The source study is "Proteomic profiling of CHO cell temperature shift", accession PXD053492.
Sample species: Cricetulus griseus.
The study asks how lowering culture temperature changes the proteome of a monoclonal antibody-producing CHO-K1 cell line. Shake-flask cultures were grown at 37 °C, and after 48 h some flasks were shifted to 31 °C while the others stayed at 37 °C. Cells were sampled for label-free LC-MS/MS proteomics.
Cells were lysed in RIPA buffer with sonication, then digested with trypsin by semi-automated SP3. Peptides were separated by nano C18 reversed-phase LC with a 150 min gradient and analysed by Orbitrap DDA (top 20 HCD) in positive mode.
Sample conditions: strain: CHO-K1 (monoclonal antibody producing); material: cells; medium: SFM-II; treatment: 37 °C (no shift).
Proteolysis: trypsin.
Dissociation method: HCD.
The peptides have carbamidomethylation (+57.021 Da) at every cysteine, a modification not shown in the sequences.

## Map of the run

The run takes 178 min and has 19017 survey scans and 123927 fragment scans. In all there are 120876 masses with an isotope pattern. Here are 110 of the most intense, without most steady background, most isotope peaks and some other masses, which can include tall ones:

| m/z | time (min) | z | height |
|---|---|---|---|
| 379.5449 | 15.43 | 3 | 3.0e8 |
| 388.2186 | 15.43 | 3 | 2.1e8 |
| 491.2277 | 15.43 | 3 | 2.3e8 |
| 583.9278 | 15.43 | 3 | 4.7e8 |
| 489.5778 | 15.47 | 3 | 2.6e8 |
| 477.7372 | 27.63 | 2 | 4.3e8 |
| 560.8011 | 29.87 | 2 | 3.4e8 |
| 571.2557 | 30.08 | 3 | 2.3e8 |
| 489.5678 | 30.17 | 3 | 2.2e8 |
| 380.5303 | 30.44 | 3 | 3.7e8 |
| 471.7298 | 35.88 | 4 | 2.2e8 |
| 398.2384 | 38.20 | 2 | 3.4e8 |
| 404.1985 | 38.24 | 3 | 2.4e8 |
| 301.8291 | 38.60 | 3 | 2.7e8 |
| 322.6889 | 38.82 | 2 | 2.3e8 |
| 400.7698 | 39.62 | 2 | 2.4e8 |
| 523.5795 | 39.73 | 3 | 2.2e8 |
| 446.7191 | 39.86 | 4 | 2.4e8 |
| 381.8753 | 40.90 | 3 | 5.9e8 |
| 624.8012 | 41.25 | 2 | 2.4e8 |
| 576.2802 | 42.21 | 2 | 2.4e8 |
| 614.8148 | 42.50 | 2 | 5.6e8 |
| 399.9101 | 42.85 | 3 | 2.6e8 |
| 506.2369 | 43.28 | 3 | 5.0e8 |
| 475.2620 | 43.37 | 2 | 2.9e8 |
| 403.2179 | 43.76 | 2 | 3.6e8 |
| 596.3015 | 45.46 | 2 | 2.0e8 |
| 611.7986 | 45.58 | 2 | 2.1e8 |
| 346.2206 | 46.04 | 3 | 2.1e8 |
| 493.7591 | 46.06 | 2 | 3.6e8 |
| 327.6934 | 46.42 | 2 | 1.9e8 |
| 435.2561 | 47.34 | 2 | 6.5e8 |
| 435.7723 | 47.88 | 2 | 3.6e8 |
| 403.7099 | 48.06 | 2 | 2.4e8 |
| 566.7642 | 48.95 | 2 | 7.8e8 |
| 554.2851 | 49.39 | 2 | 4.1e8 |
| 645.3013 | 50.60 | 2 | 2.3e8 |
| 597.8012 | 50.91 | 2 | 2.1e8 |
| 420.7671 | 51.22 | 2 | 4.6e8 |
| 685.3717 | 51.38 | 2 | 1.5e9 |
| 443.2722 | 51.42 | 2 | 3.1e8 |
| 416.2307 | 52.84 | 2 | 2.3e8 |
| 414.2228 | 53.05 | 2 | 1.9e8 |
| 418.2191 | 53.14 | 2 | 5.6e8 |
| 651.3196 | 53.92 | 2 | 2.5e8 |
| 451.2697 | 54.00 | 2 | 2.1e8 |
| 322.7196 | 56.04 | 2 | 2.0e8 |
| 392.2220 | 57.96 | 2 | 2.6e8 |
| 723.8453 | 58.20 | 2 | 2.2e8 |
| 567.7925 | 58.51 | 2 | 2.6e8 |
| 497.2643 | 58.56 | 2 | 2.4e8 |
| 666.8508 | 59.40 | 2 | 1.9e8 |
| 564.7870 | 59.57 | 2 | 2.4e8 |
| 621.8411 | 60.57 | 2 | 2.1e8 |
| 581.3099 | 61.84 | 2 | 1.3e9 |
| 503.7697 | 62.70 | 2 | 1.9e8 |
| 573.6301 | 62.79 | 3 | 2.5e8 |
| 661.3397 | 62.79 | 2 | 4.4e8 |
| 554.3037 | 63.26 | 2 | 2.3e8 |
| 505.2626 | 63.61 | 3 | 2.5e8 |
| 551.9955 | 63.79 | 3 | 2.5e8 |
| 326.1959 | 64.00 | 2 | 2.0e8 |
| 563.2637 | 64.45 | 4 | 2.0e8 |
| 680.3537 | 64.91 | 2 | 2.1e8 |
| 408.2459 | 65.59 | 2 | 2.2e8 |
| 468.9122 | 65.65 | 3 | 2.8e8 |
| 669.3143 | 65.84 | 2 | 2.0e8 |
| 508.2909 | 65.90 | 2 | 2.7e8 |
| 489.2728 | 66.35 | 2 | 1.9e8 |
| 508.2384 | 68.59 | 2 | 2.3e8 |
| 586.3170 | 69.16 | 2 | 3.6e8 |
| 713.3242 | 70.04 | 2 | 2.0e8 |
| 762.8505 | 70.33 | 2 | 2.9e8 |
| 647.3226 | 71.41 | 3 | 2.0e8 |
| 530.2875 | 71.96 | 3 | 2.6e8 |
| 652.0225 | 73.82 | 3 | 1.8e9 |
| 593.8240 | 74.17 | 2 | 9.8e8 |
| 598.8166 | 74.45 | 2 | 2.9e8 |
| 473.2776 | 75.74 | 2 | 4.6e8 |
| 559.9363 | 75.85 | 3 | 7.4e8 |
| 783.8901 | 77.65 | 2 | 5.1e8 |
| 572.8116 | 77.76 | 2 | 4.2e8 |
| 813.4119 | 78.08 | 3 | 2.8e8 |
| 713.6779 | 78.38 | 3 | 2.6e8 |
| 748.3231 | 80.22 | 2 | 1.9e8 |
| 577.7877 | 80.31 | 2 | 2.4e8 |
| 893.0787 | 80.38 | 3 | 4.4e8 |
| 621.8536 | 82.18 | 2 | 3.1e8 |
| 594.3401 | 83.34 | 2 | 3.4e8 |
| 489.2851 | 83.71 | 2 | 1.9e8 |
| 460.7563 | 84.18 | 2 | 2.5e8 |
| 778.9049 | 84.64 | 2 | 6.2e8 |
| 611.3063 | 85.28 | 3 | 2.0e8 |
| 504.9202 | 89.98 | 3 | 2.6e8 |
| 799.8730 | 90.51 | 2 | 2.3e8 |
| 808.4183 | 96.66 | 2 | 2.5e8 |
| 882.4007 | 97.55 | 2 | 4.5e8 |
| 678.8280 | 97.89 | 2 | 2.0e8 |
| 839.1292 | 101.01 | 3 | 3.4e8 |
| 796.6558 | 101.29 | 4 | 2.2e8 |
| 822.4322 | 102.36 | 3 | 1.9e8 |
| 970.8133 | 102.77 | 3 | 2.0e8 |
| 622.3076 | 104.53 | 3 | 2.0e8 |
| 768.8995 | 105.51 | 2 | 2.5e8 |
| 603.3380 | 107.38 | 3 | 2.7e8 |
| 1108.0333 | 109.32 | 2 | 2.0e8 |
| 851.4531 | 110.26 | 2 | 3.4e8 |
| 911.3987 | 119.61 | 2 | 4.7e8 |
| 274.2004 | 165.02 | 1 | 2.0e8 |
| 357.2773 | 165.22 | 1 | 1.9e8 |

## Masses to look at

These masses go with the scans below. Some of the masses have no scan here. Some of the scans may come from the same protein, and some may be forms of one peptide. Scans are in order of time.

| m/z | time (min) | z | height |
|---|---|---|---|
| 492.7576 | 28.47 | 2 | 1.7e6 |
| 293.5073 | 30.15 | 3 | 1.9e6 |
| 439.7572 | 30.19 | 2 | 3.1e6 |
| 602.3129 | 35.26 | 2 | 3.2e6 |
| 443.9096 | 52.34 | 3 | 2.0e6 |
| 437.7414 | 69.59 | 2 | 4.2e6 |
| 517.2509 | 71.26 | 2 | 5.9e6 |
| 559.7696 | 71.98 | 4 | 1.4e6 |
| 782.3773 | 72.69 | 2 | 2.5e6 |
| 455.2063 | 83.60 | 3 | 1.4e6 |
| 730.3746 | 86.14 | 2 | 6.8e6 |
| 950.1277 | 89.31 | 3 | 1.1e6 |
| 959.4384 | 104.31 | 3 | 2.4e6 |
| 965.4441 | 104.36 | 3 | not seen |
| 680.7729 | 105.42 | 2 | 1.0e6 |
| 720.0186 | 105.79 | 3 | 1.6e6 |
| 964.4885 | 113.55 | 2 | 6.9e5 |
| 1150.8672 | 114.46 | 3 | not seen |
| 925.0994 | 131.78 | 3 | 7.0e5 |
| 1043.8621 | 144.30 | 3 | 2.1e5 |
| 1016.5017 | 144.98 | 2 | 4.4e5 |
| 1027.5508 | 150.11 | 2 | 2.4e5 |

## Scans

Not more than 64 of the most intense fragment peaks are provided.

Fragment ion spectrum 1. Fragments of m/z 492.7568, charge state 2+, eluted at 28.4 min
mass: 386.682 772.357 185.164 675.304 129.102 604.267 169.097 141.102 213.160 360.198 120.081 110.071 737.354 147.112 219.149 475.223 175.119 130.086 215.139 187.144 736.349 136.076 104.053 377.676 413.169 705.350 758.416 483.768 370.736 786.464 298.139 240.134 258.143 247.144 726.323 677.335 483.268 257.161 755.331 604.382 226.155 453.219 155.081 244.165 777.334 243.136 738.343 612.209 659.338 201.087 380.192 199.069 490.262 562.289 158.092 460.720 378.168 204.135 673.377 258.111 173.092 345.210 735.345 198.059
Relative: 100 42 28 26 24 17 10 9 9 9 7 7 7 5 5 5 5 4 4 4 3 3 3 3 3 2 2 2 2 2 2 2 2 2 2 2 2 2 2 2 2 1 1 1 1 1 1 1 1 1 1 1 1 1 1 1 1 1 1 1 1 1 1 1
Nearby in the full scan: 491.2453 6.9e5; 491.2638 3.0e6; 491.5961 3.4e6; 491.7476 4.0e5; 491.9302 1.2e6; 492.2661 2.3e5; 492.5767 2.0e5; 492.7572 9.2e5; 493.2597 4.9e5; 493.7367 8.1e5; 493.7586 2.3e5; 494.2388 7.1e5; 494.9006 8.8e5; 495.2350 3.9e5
Likeliest peptide: LVPAEDGQR
Confidence: 99%
Alternatives: none in contention
Peak assignments: int. PA-28 (141.10) | y1-17 (158.09) | int. PA (169.10) | int. AE-28 (173.09) | y1 (175.12) | a2 (185.16) | int. AE (201.09) | b2 (213.16) | int. PAE (298.14) | y3 (360.20) | y7-18(2+) (377.68) | y7-17(2+) (378.17) | y7(2+) (386.68) | int. PAED (413.17) | y4 (475.22) | y5 (604.27) | y6 (675.30) | y7-17 (755.33) | y7 (772.36)

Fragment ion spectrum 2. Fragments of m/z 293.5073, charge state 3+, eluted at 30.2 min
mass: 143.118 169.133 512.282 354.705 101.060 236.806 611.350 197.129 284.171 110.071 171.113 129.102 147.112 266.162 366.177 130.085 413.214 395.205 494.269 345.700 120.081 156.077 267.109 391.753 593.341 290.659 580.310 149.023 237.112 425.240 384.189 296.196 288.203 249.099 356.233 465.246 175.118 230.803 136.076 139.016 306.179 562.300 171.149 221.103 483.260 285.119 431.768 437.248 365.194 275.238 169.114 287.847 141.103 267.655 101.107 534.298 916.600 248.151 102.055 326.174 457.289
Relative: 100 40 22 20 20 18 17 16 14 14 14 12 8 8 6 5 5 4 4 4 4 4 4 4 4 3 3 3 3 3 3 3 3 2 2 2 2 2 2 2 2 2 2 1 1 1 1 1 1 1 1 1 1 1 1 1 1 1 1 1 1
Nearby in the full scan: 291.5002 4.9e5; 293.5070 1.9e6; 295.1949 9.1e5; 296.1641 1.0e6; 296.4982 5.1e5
Likeliest peptide: GIPVVEHK
Confidence: 99%
Alternatives: none in contention
Peak assignments: Imm-K (101.11) | Imm-E (102.06) | Imm-H (110.07) | y1-18 (129.10) | y1-17 (130.09) | a2 (143.12) | y1 (147.11) | int. PV-28 (169.13) | b2 (171.11) | int. PV (197.13) | y6(3+) (236.81) | int. EH-18 (249.10) | y2-18 (266.16) | int. EH (267.11) | y2 (284.17) | int. PVV (296.20) | y5(2+) (306.18) | y6-18(2+) (345.70) | y6(2+) (354.71) | int. VEH (366.18) | y3-18 (395.21) | y3 (413.21) | int. PVVE (425.24) | int. VVEH (465.25) | y4-18 (494.27) | y4 (512.28) | int. PVVEH (562.30) | y5-18 (593.34) | y5 (611.35)

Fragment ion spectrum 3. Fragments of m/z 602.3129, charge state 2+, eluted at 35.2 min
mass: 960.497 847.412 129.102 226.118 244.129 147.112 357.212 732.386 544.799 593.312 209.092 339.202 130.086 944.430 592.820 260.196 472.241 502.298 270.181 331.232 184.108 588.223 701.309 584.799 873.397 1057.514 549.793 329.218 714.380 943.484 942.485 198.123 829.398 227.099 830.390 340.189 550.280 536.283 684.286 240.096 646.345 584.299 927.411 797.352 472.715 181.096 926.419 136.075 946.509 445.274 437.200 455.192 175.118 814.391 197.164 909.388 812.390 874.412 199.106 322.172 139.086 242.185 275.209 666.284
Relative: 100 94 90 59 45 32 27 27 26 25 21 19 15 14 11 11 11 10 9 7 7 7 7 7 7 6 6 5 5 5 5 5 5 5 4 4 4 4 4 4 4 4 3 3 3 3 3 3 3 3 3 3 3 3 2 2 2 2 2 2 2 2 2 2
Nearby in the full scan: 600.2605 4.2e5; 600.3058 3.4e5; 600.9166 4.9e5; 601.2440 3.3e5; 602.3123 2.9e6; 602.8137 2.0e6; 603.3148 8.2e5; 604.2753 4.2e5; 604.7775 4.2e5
Likeliest peptide: DKLDETGNALK
Confidence: 99%
Alternatives: none in contention
Peak assignments: y1-18 (129.10) | y1-17 (130.09) | y1 (147.11) | b2-18 (226.12) | b2-17 (227.10) | y2-18 (242.19) | b2 (244.13) | y2 (260.20) | a3 (329.22) | y3 (331.23) | b3-18 (339.20) | b3-17 (340.19) | b3 (357.21) | b8(2+) (437.20) | y4 (445.27) | b4 (472.24) | b9(2+) (472.72) | y5 (502.30) | y10-17(2+) (536.28) | y10(2+) (544.80) | prec-18(2+) (593.31) | y7-18 (714.38) | y7 (732.39) | y8-18 (829.40) | y8-17 (830.39) | y8 (847.41) | b8 (873.40) | b9-18 (926.42) | b9-17 (927.41) | y9-18 (942.49) | y9-18 isotope (943.48) | b9 (944.43) | y9 (960.50) | b10 (1057.51)

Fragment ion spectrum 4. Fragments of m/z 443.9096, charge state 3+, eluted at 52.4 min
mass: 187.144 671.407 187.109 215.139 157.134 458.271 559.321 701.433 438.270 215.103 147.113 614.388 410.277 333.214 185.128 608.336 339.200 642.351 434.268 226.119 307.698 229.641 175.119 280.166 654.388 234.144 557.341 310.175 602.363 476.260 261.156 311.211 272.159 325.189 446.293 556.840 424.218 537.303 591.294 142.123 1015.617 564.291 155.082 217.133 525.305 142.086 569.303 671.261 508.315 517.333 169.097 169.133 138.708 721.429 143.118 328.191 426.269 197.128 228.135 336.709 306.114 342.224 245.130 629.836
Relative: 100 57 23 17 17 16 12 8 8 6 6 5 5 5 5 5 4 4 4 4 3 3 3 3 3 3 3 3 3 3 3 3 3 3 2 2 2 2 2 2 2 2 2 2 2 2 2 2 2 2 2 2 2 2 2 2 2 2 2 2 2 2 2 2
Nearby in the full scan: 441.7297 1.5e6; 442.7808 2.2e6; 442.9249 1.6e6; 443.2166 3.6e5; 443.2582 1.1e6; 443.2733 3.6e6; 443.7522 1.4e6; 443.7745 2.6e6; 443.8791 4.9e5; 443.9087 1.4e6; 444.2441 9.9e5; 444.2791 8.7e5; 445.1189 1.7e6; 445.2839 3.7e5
Likeliest peptide: ALEHSALAINYK
Confidence: 90%
Alternatives: none in contention
Peak assignments: y1 (147.11) | a2 (157.13) | b2 (185.13) | b4(2+) (226.12) | y2 (310.18) | y3 (424.22) | y4 (537.30) | y10-18(2+) (564.29) | b6-18 (591.29) | y5 (608.34) | y11(2+) (629.84) | y6 (721.43)
Probably co-isolated: TIGPALVSK (2+, m/z 443.27): b2 (215.14) | y2 (234.14) | b3 (272.16) | y3 (333.21) | y5 (517.33) | y6 (614.39) | y7 (671.41)

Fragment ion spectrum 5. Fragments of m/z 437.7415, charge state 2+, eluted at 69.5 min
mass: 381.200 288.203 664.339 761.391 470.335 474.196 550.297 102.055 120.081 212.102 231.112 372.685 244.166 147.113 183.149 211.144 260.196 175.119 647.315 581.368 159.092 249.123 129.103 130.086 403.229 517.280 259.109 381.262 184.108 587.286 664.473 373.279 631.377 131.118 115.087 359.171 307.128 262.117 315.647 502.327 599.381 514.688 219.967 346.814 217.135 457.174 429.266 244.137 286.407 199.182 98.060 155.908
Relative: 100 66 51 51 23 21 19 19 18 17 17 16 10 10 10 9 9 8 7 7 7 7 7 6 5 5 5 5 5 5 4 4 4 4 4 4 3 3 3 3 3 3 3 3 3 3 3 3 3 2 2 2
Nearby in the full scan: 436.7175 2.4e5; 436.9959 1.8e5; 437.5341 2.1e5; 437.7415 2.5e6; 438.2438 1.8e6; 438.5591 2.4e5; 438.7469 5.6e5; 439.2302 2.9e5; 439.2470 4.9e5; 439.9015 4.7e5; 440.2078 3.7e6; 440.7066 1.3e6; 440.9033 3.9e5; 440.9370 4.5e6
Likeliest peptide: IPNFDIR
Confidence: 99%
Alternatives: none in contention
Peak assignments: Imm-F (120.08) | y1 (175.12) | a2 (183.15) | int. PN-28 (184.11) | b2 (211.14) | int. PN (212.10) | int. NF (262.12) | y2 (288.20) | int. PNF (359.17) | y6-17(2+) (372.69) | y6(2+) (381.20) | y3 (403.23) | int. PNFD (474.20) | y4 (550.30) | b5 (587.29) | y5-17 (647.32) | y5 (664.34) | y6 (761.39)

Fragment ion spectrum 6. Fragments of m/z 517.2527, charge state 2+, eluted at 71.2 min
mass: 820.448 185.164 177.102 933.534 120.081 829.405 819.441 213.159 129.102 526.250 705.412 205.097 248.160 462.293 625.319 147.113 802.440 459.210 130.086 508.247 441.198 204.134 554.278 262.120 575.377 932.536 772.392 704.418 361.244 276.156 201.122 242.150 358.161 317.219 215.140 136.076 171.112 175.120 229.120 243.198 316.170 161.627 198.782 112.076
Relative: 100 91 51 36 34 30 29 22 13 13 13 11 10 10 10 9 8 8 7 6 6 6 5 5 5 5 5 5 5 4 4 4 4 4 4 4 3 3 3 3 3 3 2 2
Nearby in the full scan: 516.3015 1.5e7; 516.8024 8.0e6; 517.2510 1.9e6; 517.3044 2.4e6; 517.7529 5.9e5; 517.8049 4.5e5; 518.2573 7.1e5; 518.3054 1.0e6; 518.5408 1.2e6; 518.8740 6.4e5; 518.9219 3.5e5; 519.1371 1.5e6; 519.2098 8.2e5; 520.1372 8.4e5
Likeliest peptide: GFGFVSYEK
Confidence: 99%
Alternatives: none in contention
Peak assignments: Imm-F (120.08) | y1-18 (129.10) | y1-17 (130.09) | Imm-Y (136.08) | y1 (147.11) | a2 (177.10) | b2 (205.10) | b3 (262.12) | y2 (276.16) | b5 (508.25) | y4 (526.25) | y5 (625.32) | y6 (772.39) | y7 (829.41)
Probably co-isolated: VLDELTLTK (2+, m/z 516.30): b2 (213.16) | y2 (248.16) | y3 (361.24) | y4 (462.29) | y5 (575.38) | y6 (704.42) | y7 (819.44) | y8 (932.54)

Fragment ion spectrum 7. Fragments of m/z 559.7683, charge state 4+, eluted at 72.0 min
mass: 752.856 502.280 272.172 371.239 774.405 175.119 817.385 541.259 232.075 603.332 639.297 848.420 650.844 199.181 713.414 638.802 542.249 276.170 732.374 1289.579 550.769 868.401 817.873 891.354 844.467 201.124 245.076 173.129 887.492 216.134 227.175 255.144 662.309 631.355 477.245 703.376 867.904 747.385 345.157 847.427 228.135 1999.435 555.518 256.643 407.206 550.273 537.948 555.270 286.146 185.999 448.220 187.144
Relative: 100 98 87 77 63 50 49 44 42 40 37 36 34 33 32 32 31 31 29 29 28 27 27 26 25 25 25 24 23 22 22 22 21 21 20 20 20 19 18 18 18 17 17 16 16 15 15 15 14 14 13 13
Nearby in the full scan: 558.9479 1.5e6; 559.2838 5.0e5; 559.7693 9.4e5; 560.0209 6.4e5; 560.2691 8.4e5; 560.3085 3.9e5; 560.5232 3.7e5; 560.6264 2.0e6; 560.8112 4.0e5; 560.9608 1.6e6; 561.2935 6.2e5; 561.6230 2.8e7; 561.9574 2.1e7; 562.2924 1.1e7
Likeliest peptide: SKGENQDFRVDLDETMVPR
Confidence: 90%
Alternatives: none in contention
Peak assignments: y1 (175.12) | b2 (216.13) | int. DE (245.08) | b3-18 (255.14) | y2 (272.17) | y3 (371.24) | y4 (502.28) | prec-18(4+) (555.27) | prec-17(4+) (555.52) | y5 (603.33) | b11(2+) (638.80) | y6 (732.37) | b13(2+) (752.86) | b14(2+) (817.39) | b15(2+) (867.90) | b15(2+) isotope (868.40)

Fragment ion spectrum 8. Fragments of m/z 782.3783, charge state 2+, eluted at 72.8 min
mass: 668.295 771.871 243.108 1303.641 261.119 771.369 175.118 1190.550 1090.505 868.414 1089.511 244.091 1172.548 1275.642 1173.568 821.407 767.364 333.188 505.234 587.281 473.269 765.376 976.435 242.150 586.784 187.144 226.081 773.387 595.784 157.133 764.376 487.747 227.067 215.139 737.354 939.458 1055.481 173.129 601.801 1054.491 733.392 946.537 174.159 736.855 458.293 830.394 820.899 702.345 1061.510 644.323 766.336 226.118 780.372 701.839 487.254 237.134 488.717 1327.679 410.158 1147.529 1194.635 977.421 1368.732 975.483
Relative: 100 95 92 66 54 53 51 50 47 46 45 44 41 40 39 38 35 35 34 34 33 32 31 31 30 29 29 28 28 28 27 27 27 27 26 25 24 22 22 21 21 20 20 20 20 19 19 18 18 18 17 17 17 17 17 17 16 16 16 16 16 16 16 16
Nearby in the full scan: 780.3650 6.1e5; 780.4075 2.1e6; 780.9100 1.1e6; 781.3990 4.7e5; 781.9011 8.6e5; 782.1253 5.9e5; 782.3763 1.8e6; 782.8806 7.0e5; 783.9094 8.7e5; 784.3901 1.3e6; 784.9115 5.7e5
Likeliest peptide: ATNRPECFLTIQN
Confidence: 75%
Alternatives: none in contention
Peak assignments: y2-18 (243.11) | y2-17 (244.09) | y2 (261.12) | b8(2+) (488.72) | b10-18(2+) (586.78) | b10-18(2+) isotope (587.28) | b10(2+) (595.78) | b8 (976.44) | a9 (1061.51) | b9 (1089.51) | b10-18 (1172.55) | b10 (1190.55) | a11 (1275.64) | b11 (1303.64)

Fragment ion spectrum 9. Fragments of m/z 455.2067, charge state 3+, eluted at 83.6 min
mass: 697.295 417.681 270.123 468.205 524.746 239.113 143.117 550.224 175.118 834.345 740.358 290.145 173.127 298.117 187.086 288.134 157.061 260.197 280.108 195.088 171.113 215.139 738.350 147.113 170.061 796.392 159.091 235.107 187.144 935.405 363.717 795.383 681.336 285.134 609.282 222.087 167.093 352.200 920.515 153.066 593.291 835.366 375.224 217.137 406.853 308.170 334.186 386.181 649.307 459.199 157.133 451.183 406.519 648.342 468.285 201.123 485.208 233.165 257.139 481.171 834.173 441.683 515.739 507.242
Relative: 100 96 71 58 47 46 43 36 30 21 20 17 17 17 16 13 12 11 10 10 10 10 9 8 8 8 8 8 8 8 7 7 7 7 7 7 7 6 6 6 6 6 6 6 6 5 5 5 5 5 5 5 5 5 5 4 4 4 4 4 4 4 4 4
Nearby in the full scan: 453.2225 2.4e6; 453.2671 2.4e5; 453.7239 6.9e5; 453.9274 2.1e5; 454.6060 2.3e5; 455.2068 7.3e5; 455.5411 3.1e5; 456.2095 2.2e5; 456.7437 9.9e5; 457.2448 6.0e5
Likeliest peptide: EWLTHFMEDR
Confidence: 99%
Alternatives: none in contention
Peak assignments: Imm-W (159.09) | y1 (175.12) | int. LT-28 (187.14) | int. LT (215.14) | int. TH (239.11) | int. HF-28 (257.14) | int. HF (285.13) | a2 (288.13) | y2 (290.15) | b2-18 (298.12) | int. LTH-18 (334.19) | int. LTH (352.20) | int. THF (386.18) | y6(2+) (417.68) | y7-18(2+) (459.20) | y7(2+) (468.21) | y8-18(2+) (515.74) | y8(2+) (524.75) | y4 (550.22) | b5-18 (649.31) | y5 (697.30) | y7 (935.41)

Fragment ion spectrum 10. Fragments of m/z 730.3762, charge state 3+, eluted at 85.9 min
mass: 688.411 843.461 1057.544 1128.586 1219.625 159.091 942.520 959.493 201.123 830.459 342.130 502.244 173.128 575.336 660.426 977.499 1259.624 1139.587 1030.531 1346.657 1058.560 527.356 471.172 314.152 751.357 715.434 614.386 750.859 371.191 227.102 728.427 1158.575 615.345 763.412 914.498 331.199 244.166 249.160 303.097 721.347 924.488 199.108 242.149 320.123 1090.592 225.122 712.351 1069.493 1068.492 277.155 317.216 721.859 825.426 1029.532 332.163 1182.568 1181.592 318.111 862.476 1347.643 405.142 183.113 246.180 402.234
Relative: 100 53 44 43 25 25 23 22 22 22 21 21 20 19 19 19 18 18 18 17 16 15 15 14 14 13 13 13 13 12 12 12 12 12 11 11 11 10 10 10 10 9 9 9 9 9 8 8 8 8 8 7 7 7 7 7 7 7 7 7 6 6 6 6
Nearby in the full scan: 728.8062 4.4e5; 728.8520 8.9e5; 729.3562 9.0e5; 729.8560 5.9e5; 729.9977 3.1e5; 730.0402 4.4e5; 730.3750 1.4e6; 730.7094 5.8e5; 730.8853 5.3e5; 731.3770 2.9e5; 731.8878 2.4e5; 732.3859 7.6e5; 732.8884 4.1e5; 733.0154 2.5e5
Likeliest peptide: RVTFALPEDEAEDTSPLAVK picked at isotope +1
Confidence: 99%
Alternatives: none in contention
Peak assignments: y2 (246.18) | y3 (317.22) | int. PED (342.13) | int. PEDE (471.17) | y5 (527.36) | b5 (575.34) | y6 (614.39) | b6 (688.41) | y7 (715.43) | y14(2+) (750.86) | y14(2+) isotope (751.36) | y8 (830.46) | b8 (914.50) | y9 (959.49) | b9 (1029.53) | y10 (1030.53) | b10 (1158.58)

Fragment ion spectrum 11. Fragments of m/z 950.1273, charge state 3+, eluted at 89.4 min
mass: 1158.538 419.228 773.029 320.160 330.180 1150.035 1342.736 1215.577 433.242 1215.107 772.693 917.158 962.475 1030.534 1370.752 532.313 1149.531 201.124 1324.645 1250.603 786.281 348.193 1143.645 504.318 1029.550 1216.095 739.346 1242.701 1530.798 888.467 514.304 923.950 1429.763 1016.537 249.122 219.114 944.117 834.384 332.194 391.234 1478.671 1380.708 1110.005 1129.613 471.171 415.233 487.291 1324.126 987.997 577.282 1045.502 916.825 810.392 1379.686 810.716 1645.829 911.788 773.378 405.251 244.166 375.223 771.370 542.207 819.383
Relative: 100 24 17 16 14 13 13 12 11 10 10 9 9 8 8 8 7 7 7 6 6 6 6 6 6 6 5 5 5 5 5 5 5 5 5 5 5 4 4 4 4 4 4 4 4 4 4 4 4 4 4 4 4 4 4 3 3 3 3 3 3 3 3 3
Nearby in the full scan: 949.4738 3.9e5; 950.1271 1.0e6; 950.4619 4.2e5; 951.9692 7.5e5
Likeliest peptide: VTFALPEDEAEDTSPLAVKQESDEVK picked at isotope +1
Confidence: 99%
Alternatives: none in contention
Peak assignments: b2 (201.12) | int. FA (219.11) | int. TF (249.12) | int. TFA (320.16) | b3-18 (330.18) | b3 (348.19) | y3 (375.22) | a4 (391.23) | b4 (419.23) | int. TFAL (433.24) | int. PEDE (471.17) | a5 (504.32) | b5-18 (514.30) | b5 (532.31) | int. PEDEA (542.21) | y5 (577.28) | y7 (834.38) | prec-17(3+) (944.12) | y8 (962.48) | y19(2+) (1045.50) | y20(2+) (1110.01) | y21-18(2+) (1149.53) | y21-17(2+) (1150.04) | y21(2+) (1158.54) | y23(2+) (1250.60) | y24(2+) (1324.13) | y12 (1342.74) | y13 (1429.76) | y14 (1530.80) | y15 (1645.83)

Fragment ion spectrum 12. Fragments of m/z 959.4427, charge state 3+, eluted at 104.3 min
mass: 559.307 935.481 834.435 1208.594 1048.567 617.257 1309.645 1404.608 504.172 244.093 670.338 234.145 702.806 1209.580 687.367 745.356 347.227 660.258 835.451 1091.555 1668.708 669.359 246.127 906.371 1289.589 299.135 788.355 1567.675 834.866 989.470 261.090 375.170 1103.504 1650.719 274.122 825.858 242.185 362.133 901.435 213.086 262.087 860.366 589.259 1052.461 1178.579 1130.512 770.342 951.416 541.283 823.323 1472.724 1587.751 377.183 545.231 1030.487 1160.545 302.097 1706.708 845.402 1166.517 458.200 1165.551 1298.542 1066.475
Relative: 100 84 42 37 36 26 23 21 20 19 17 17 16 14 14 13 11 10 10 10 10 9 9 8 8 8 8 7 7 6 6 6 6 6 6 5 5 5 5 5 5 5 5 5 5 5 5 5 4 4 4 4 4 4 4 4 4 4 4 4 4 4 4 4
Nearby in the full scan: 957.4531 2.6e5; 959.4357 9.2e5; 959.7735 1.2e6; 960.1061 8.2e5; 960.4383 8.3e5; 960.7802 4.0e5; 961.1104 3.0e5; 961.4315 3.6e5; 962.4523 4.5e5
Likeliest peptide: AGDMELKPFNGEDYTCITFQPDLSK
Confidence: 99%
Alternatives: none in contention
Peak assignments: int. PD (213.09) | y2 (234.15) | int. LK (242.19) | b3 (244.09) | int. CI-28 (246.13) | int. ME (261.09) | int. TC (262.09) | int. CI (274.12) | int. GED (302.10) | y3 (347.23) | int. TCI (375.17) | int. TFQ (377.18) | b5 (504.17) | int. PFNGE (545.23) | y5 (559.31) | b6 (617.26) | int. PFNGED (660.26) | y6-18 (669.36) | y6-17 (670.34) | y6 (687.37) | b13(2+) (702.81) | b7 (745.36) | b15-18(2+) (825.86) | y7 (834.44) | b15(2+) (834.87) | b16-17(2+) (906.37) | y8 (935.48) | b9 (989.47) | y9 (1048.57) | y18(2+) (1066.48) | b10 (1103.50) | y19(2+) (1130.51) | b11 (1160.55) | y20-17(2+) (1178.58) | y10 (1208.59) | b12 (1289.59) | y11 (1309.65) | b13 (1404.61) | y12 (1472.72) | b14 (1567.68) | y13 (1587.75) | b15-18 (1650.72) | b15 (1668.71)

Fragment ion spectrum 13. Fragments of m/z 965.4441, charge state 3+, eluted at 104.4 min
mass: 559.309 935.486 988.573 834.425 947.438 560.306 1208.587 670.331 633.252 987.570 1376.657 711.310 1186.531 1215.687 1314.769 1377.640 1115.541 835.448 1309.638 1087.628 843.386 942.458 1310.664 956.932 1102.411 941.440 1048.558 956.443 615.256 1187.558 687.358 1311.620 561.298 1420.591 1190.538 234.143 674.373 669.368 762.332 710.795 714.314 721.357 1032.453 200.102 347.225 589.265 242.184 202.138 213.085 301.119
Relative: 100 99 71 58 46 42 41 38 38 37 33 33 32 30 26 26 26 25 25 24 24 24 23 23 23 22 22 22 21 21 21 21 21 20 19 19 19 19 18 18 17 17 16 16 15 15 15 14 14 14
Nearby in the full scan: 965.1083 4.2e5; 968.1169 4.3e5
Likeliest peptide: AGDM[Oxidation]ELKPFNGEDYTCITFQPDLSK picked at isotope +2
Confidence: 85%
Alternatives: none in contention
Peak assignments: y2 (234.14) | y3 (347.23) | y5 (559.31) | b6 (633.25) | y6-17 (670.33) | y6 (687.36) | b13(2+) (710.80) | y7 (834.43) | y8 (935.49) | y9 (1048.56) | y10 (1208.59) | y11 (1309.64) | b13 (1420.59)

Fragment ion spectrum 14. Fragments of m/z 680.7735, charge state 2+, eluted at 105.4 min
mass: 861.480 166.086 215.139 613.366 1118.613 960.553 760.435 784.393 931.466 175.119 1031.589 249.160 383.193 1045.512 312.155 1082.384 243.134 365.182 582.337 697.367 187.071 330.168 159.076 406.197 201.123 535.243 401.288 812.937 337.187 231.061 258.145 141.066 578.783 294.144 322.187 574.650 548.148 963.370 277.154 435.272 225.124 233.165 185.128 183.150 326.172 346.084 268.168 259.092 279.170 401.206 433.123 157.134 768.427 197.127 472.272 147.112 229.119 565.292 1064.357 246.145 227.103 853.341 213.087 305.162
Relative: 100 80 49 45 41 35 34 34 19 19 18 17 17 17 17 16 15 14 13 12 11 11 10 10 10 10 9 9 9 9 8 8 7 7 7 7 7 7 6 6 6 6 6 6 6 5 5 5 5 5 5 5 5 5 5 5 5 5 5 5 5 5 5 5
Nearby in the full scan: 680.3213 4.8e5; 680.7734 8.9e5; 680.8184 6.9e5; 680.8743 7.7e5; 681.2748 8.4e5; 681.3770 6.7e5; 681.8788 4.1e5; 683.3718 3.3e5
Likeliest peptide: YLEESDDDDLF
Confidence: 99%
Alternatives: none in contention
Peak assignments: y1 (166.09) | a2 (249.16) | b2 (277.15) | y2 (279.17) | b3 (406.20) | b4 (535.24) | b9-18 (1064.36) | b9 (1082.38)
Probably co-isolated: ELSAVTFPDIIR (2+, m/z 680.87): y1 (175.12) | b2 (243.13) | b3 (330.17) | b4 (401.21) | y3 (401.29) | y5 (613.37) | y6 (760.44) | y7 (861.48) | y8 (960.55) | y9 (1031.59) | y10 (1118.61)

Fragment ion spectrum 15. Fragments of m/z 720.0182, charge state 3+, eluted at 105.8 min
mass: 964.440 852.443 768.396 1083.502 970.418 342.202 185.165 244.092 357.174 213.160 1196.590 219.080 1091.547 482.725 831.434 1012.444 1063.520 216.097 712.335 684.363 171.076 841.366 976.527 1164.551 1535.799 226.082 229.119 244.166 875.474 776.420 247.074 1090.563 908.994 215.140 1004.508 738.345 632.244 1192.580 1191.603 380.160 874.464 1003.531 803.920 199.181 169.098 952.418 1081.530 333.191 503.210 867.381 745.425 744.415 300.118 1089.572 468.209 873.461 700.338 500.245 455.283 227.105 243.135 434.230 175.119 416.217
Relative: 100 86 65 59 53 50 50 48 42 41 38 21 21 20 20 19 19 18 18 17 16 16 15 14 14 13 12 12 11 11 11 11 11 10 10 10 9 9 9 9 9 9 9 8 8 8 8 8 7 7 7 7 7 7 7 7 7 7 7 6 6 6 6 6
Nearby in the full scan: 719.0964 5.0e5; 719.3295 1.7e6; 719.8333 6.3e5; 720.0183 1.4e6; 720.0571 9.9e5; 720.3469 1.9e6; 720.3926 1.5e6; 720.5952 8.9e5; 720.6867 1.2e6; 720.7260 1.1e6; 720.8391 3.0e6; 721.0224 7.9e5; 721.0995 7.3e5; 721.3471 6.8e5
Likeliest peptide: NKQELAFYSLPEFEEWK
Confidence: 99%
Alternatives: none in contention
Peak assignments: y2 (333.19) | b7(2+) (416.22) | y7(2+) (482.73) | b4 (500.25) | b6 (684.36) | y5 (738.35) | b7 (831.43) | y6 (867.38) | y7 (964.44) | b9-18 (1063.52) | b9 (1081.53) | y9 (1164.55)
Probably co-isolated: IVELPAPSDFLSLSSETKPK (3+, m/z 720.05): b2 (213.16) | y2 (244.17) | b3 (342.20) | b4 (455.28) | y9 (976.53) | y14 (1535.80)

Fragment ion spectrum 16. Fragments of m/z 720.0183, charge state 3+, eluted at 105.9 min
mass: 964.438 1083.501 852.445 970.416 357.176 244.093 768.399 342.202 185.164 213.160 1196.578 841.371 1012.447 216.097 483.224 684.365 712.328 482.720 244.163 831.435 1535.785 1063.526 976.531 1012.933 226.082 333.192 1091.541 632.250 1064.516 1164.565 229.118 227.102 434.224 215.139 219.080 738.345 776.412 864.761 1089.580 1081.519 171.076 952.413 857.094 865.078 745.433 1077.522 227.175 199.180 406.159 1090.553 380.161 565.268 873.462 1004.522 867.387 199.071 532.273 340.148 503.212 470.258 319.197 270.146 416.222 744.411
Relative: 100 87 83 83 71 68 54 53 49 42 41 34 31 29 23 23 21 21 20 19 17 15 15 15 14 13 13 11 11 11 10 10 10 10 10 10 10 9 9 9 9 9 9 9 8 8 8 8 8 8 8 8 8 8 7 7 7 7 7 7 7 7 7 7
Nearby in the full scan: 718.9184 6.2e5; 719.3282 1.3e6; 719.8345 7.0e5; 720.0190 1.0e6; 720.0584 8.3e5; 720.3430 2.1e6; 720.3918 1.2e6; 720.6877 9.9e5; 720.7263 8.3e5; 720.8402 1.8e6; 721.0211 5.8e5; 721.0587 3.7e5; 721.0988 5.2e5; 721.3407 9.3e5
Same precursor as scan 15 and at about the same time. Recurring here: that scan's b7(2+), b9, y2, y5, y6, y7, y7(2+) and y9.
Likeliest peptide: NKQELAFYSLPEFEEWK
Confidence: 99%
Alternatives: none in contention
Peak assignments: y2 (333.19) | int. EFE (406.16) | b7(2+) (416.22) | y7(2+) (482.72) | b4-17 (483.22) | int. PEFE (503.21) | b6 (684.37) | y5 (738.35) | b7 (831.44) | y6 (867.39) | y7 (964.44) | b9-18 (1063.53) | y8 (1077.52) | b9 (1081.52) | y9 (1164.57)
Probably co-isolated: NELLEEFMDTAK (2+, m/z 720.34): b2 (244.09) | y3 (319.20) | b3 (357.18) | y4 (434.22) | b4 (470.26) | y5 (565.27) | y6 (712.33) | y7 (841.37) | y8 (970.42) | y9 (1083.50) | y10 (1196.58)

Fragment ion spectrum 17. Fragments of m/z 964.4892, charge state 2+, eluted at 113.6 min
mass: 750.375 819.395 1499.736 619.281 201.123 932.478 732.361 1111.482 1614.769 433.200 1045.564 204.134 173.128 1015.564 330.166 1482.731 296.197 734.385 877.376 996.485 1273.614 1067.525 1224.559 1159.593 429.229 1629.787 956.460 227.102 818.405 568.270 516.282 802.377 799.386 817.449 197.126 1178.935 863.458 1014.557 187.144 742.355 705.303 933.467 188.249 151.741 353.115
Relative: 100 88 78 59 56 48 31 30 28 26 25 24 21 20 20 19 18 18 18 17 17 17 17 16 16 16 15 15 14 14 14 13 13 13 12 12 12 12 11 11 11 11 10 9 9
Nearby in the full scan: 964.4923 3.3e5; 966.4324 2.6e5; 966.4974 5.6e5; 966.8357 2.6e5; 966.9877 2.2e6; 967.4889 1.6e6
Likeliest peptide: VTIDPENNLISIWNN[Deamidated]GK
Confidence: 95%
Alternatives: VTIDPENNLISIWN[Deamidated]NGK [5%]
Peak assignments for the leading candidate: a2 (173.13) | b2 (201.12) | y2 (204.13) | int. PE (227.10) | b3-18 (296.20) | int. TID (330.17) | b4 (429.23) | y4 (433.20) | int. PENNL (568.27) | y5 (619.28) | y6 (732.36) | y13(2+) (750.38) | y14-17(2+) (799.39) | y7-17 (802.38) | y7 (819.40) | y8 (932.48) | b9 (996.49) | y9 (1045.56) | y10 (1159.59) | y13-17 (1482.73) | y13 (1499.74) | y14 (1614.77)

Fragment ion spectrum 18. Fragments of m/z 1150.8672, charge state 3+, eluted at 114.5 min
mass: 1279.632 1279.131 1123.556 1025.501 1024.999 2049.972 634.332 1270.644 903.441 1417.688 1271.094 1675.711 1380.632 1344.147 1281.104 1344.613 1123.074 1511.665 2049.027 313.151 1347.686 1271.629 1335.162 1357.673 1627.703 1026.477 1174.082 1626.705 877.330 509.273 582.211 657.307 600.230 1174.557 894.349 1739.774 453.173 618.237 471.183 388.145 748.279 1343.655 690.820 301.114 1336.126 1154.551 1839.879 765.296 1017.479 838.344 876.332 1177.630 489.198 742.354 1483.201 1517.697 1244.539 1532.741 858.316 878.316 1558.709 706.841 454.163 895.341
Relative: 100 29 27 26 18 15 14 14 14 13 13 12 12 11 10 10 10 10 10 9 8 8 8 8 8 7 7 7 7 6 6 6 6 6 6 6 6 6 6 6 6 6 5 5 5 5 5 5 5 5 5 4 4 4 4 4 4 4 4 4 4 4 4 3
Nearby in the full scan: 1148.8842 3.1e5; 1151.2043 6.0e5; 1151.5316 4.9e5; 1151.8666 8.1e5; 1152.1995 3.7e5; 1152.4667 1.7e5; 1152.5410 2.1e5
Likeliest peptide: DANSTEFEPNTPVPLVIDMPEHNPGDLGGTMR
Confidence: 99%
Alternatives: none in contention
Peak assignments: b3 (301.11) | int. PNT (313.15) | b4 (388.15) | b5-18 (471.18) | b5 (489.20) | int. PNTPV (509.27) | b6-18 (600.23) | b6 (618.24) | y6 (634.33) | y13(2+) (690.82) | b7-17 (748.28) | b7 (765.30) | b8-18 (876.33) | b8-17 (877.33) | b8 (894.35) | y9 (903.44) | y10 (1017.48) | y19(2+) (1025.00) | y19(2+) isotope (1025.50) | y21(2+) (1123.07) | y11 (1154.55) | y24(2+) (1279.13) | y25-17(2+) (1335.16) | y25(2+) (1343.66) | y25(2+) isotope (1344.15) | y13 (1380.63) | y14 (1511.67) | y15 (1626.71) | y15 isotope (1627.70) | y16 (1739.77) | y19 (2049.03)

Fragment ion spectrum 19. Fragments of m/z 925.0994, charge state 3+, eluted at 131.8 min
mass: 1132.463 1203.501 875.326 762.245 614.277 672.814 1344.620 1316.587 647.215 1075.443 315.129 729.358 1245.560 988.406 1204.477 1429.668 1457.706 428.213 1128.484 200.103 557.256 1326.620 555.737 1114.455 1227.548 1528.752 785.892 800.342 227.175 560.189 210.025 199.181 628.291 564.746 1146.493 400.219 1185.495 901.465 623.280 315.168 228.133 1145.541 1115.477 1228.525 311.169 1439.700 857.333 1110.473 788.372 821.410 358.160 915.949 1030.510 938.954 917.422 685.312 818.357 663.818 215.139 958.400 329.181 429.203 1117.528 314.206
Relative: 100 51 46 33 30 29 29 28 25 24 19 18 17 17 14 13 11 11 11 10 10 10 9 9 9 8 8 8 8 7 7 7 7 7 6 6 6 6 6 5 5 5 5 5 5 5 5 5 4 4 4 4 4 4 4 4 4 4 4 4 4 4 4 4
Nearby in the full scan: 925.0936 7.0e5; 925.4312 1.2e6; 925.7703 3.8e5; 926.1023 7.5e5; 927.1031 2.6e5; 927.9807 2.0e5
Likeliest peptide: none found

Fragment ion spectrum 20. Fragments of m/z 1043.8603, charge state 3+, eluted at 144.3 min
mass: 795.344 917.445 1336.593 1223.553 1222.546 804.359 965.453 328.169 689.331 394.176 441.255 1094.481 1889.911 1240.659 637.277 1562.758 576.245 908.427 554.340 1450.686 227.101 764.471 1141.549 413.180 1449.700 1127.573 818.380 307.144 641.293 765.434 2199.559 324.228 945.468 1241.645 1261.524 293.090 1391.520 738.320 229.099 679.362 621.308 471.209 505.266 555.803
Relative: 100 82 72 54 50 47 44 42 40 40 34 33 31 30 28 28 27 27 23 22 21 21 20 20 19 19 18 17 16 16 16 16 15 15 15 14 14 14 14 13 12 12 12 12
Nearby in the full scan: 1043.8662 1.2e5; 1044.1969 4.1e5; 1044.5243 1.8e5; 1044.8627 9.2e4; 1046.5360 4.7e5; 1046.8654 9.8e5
Likeliest peptide: VEPEWYIPIIPMVLINGAEGIGTGWSCK
Confidence: 99%
Alternatives: none in contention
Peak assignments: int. EP (227.10) | int. PM (229.10) | y2 (307.14) | int. IPI (324.23) | int. PMV (328.17) | y3 (394.18) | int. PEW (413.18) | int. IPMV (441.26) | int. PMVLI (554.34) | int. PEWY (576.25) | y5 (637.28) | b5 (641.29) | int. PEWYI (689.33) | y6 (738.32) | y7 (795.34) | b6 (804.36) | y8 (908.43) | b7 (917.45) | y18(2+) (945.47) | y9 (965.45) | y10 (1094.48) | b9 (1127.57) | y12 (1222.55) | y12 isotope (1223.55) | b10 (1240.66) | y13 (1336.59) | y14 (1449.70) | y15 (1562.76) | y18 (1889.91)

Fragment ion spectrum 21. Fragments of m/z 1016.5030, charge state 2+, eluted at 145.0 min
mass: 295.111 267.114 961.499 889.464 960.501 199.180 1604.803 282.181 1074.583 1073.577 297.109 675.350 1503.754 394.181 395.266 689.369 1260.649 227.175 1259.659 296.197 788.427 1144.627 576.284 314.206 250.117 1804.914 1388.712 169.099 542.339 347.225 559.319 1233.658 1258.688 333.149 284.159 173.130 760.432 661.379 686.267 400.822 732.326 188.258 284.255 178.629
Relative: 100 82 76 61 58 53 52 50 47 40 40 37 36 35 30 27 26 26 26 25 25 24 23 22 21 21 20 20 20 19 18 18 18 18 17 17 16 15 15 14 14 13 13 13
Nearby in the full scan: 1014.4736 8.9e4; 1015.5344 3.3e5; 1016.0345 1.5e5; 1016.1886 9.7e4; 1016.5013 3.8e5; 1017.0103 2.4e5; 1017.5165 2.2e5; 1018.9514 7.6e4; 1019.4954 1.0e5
Likeliest peptide: MYVPALIFGQLLTSSNYD
Confidence: 85%
Alternatives: none in contention
Peak assignments: a2 (267.11) | int. PAL (282.18) | b2 (295.11) | y2 (297.11) | b3 (394.18) | int. PALI (395.27) | b6 (675.35) | y6 (686.27) | b7 (788.43) | b11 (1233.66)

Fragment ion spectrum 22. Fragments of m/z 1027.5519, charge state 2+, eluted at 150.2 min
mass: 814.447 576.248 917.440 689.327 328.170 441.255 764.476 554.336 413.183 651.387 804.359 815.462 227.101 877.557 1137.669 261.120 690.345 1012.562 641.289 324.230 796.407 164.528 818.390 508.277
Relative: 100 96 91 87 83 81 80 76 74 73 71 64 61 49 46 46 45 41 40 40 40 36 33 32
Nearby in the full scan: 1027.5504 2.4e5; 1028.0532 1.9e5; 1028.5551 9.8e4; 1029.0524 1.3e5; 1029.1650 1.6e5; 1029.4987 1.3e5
Relative to scan 20, the neutral mass is about 1075.47 Da lighter. The peaks in common include scan 20's b5, b6 and b7. Shifted by that mass: scan 20's y13 to 261.12 (y3 here), y18 to 814.45 (y8 here).
Likeliest peptide: VEPEWYIPIIPMVLINGA
Confidence: 90%
Alternatives: none in contention
Peak assignments: y3 (261.12) | int. IPI (324.23) | int. PMV (328.17) | int. PEW (413.18) | int. IPMV (441.26) | int. PMVLI (554.34) | int. PEWY (576.25) | b5 (641.29) | int. PIIPMV (651.39) | int. PEWYI (689.33) | b6 (804.36) | y8 (814.45) | b7 (917.44) | y11 (1137.67)

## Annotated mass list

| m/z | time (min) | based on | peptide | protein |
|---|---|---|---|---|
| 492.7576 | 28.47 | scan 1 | LVPAEDGQR | Ras-related protein Rab-3 (A0A9J7FSM1) |
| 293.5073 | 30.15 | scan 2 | GIPVVEHK | TOP2A |
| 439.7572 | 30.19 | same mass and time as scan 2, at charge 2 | GIPVVEHK | TOP2A |
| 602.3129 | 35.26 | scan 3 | DKLDETGNALK | TOP2A |
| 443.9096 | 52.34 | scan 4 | ALEHSALAINYK | Ctps2 |
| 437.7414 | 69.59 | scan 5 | IPNFDIR | TOP2A |
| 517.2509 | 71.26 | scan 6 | GFGFVSYEK | Pabpc4 |
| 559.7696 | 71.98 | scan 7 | SKGENQDFRVDLDETMVPR | TOP2A |
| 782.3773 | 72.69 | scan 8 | ATNRPECFLTIQN (uncertain) | Mphosph10, if the peptide is right |
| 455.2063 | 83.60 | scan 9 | EWLTHFMEDR | TOP2A |
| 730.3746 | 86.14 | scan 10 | RVTFALPEDEAEDTSPLAVK picked at isotope +1 | Mphosph10 |
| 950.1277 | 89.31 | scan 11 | VTFALPEDEAEDTSPLAVKQESDEVK picked at isotope +1 | Mphosph10 |
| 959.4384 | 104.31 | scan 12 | AGDMELKPFNGEDYTCITFQPDLSK | TOP2A |
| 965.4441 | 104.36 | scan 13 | AGDM[Oxidation]ELKPFNGEDYTCITFQPDLSK picked at isotope +2 | TOP2A |
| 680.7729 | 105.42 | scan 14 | YLEESDDDDLF | TOP2A |
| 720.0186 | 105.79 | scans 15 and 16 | NKQELAFYSLPEFEEWK | TOP2A |
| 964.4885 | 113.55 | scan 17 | VTIDPENNLISIWNN[Deamidated]GK (site uncertain) | TOP2A |
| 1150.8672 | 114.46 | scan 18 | DANSTEFEPNTPVPLVIDMPEHNPGDLGGTMR | Ctps2 |
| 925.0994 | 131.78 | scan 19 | unknown | - |
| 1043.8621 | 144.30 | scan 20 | VEPEWYIPIIPMVLINGAEGIGTGWSCK | TOP2A |
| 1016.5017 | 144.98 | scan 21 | MYVPALIFGQLLTSSNYD | TOP2A |
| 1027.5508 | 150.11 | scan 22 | VEPEWYIPIIPMVLINGA | TOP2A |

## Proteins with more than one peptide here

- Scans 2, 3, 5, 7, 9, 12, 13, 14, 15, 16, 17, 20, 21 and 22: 12 peptides of DNA topoisomerase 2-alpha (TOP2A, P41515). These scans cover residues 106-130, 134-151, 200-224, 276-286, 582-598, 662-671, 835-869, 1486-1504 and 1516-1526 of its 1526 residues.
- Scans 4 and 18: 2 peptides of CTP synthase (Ctps2, A0A8C2MNL1). These scans cover residues 320-331 and 418-449 of its 586 residues.
- Scans 10 and 11: 2 peptides of U3 small nucleolar ribonucleoprotein protein MPP10 (Mphosph10, A0A061IAD5). These scans cover residues 330-356 of its 680 residues. Scan 8 may belong here too.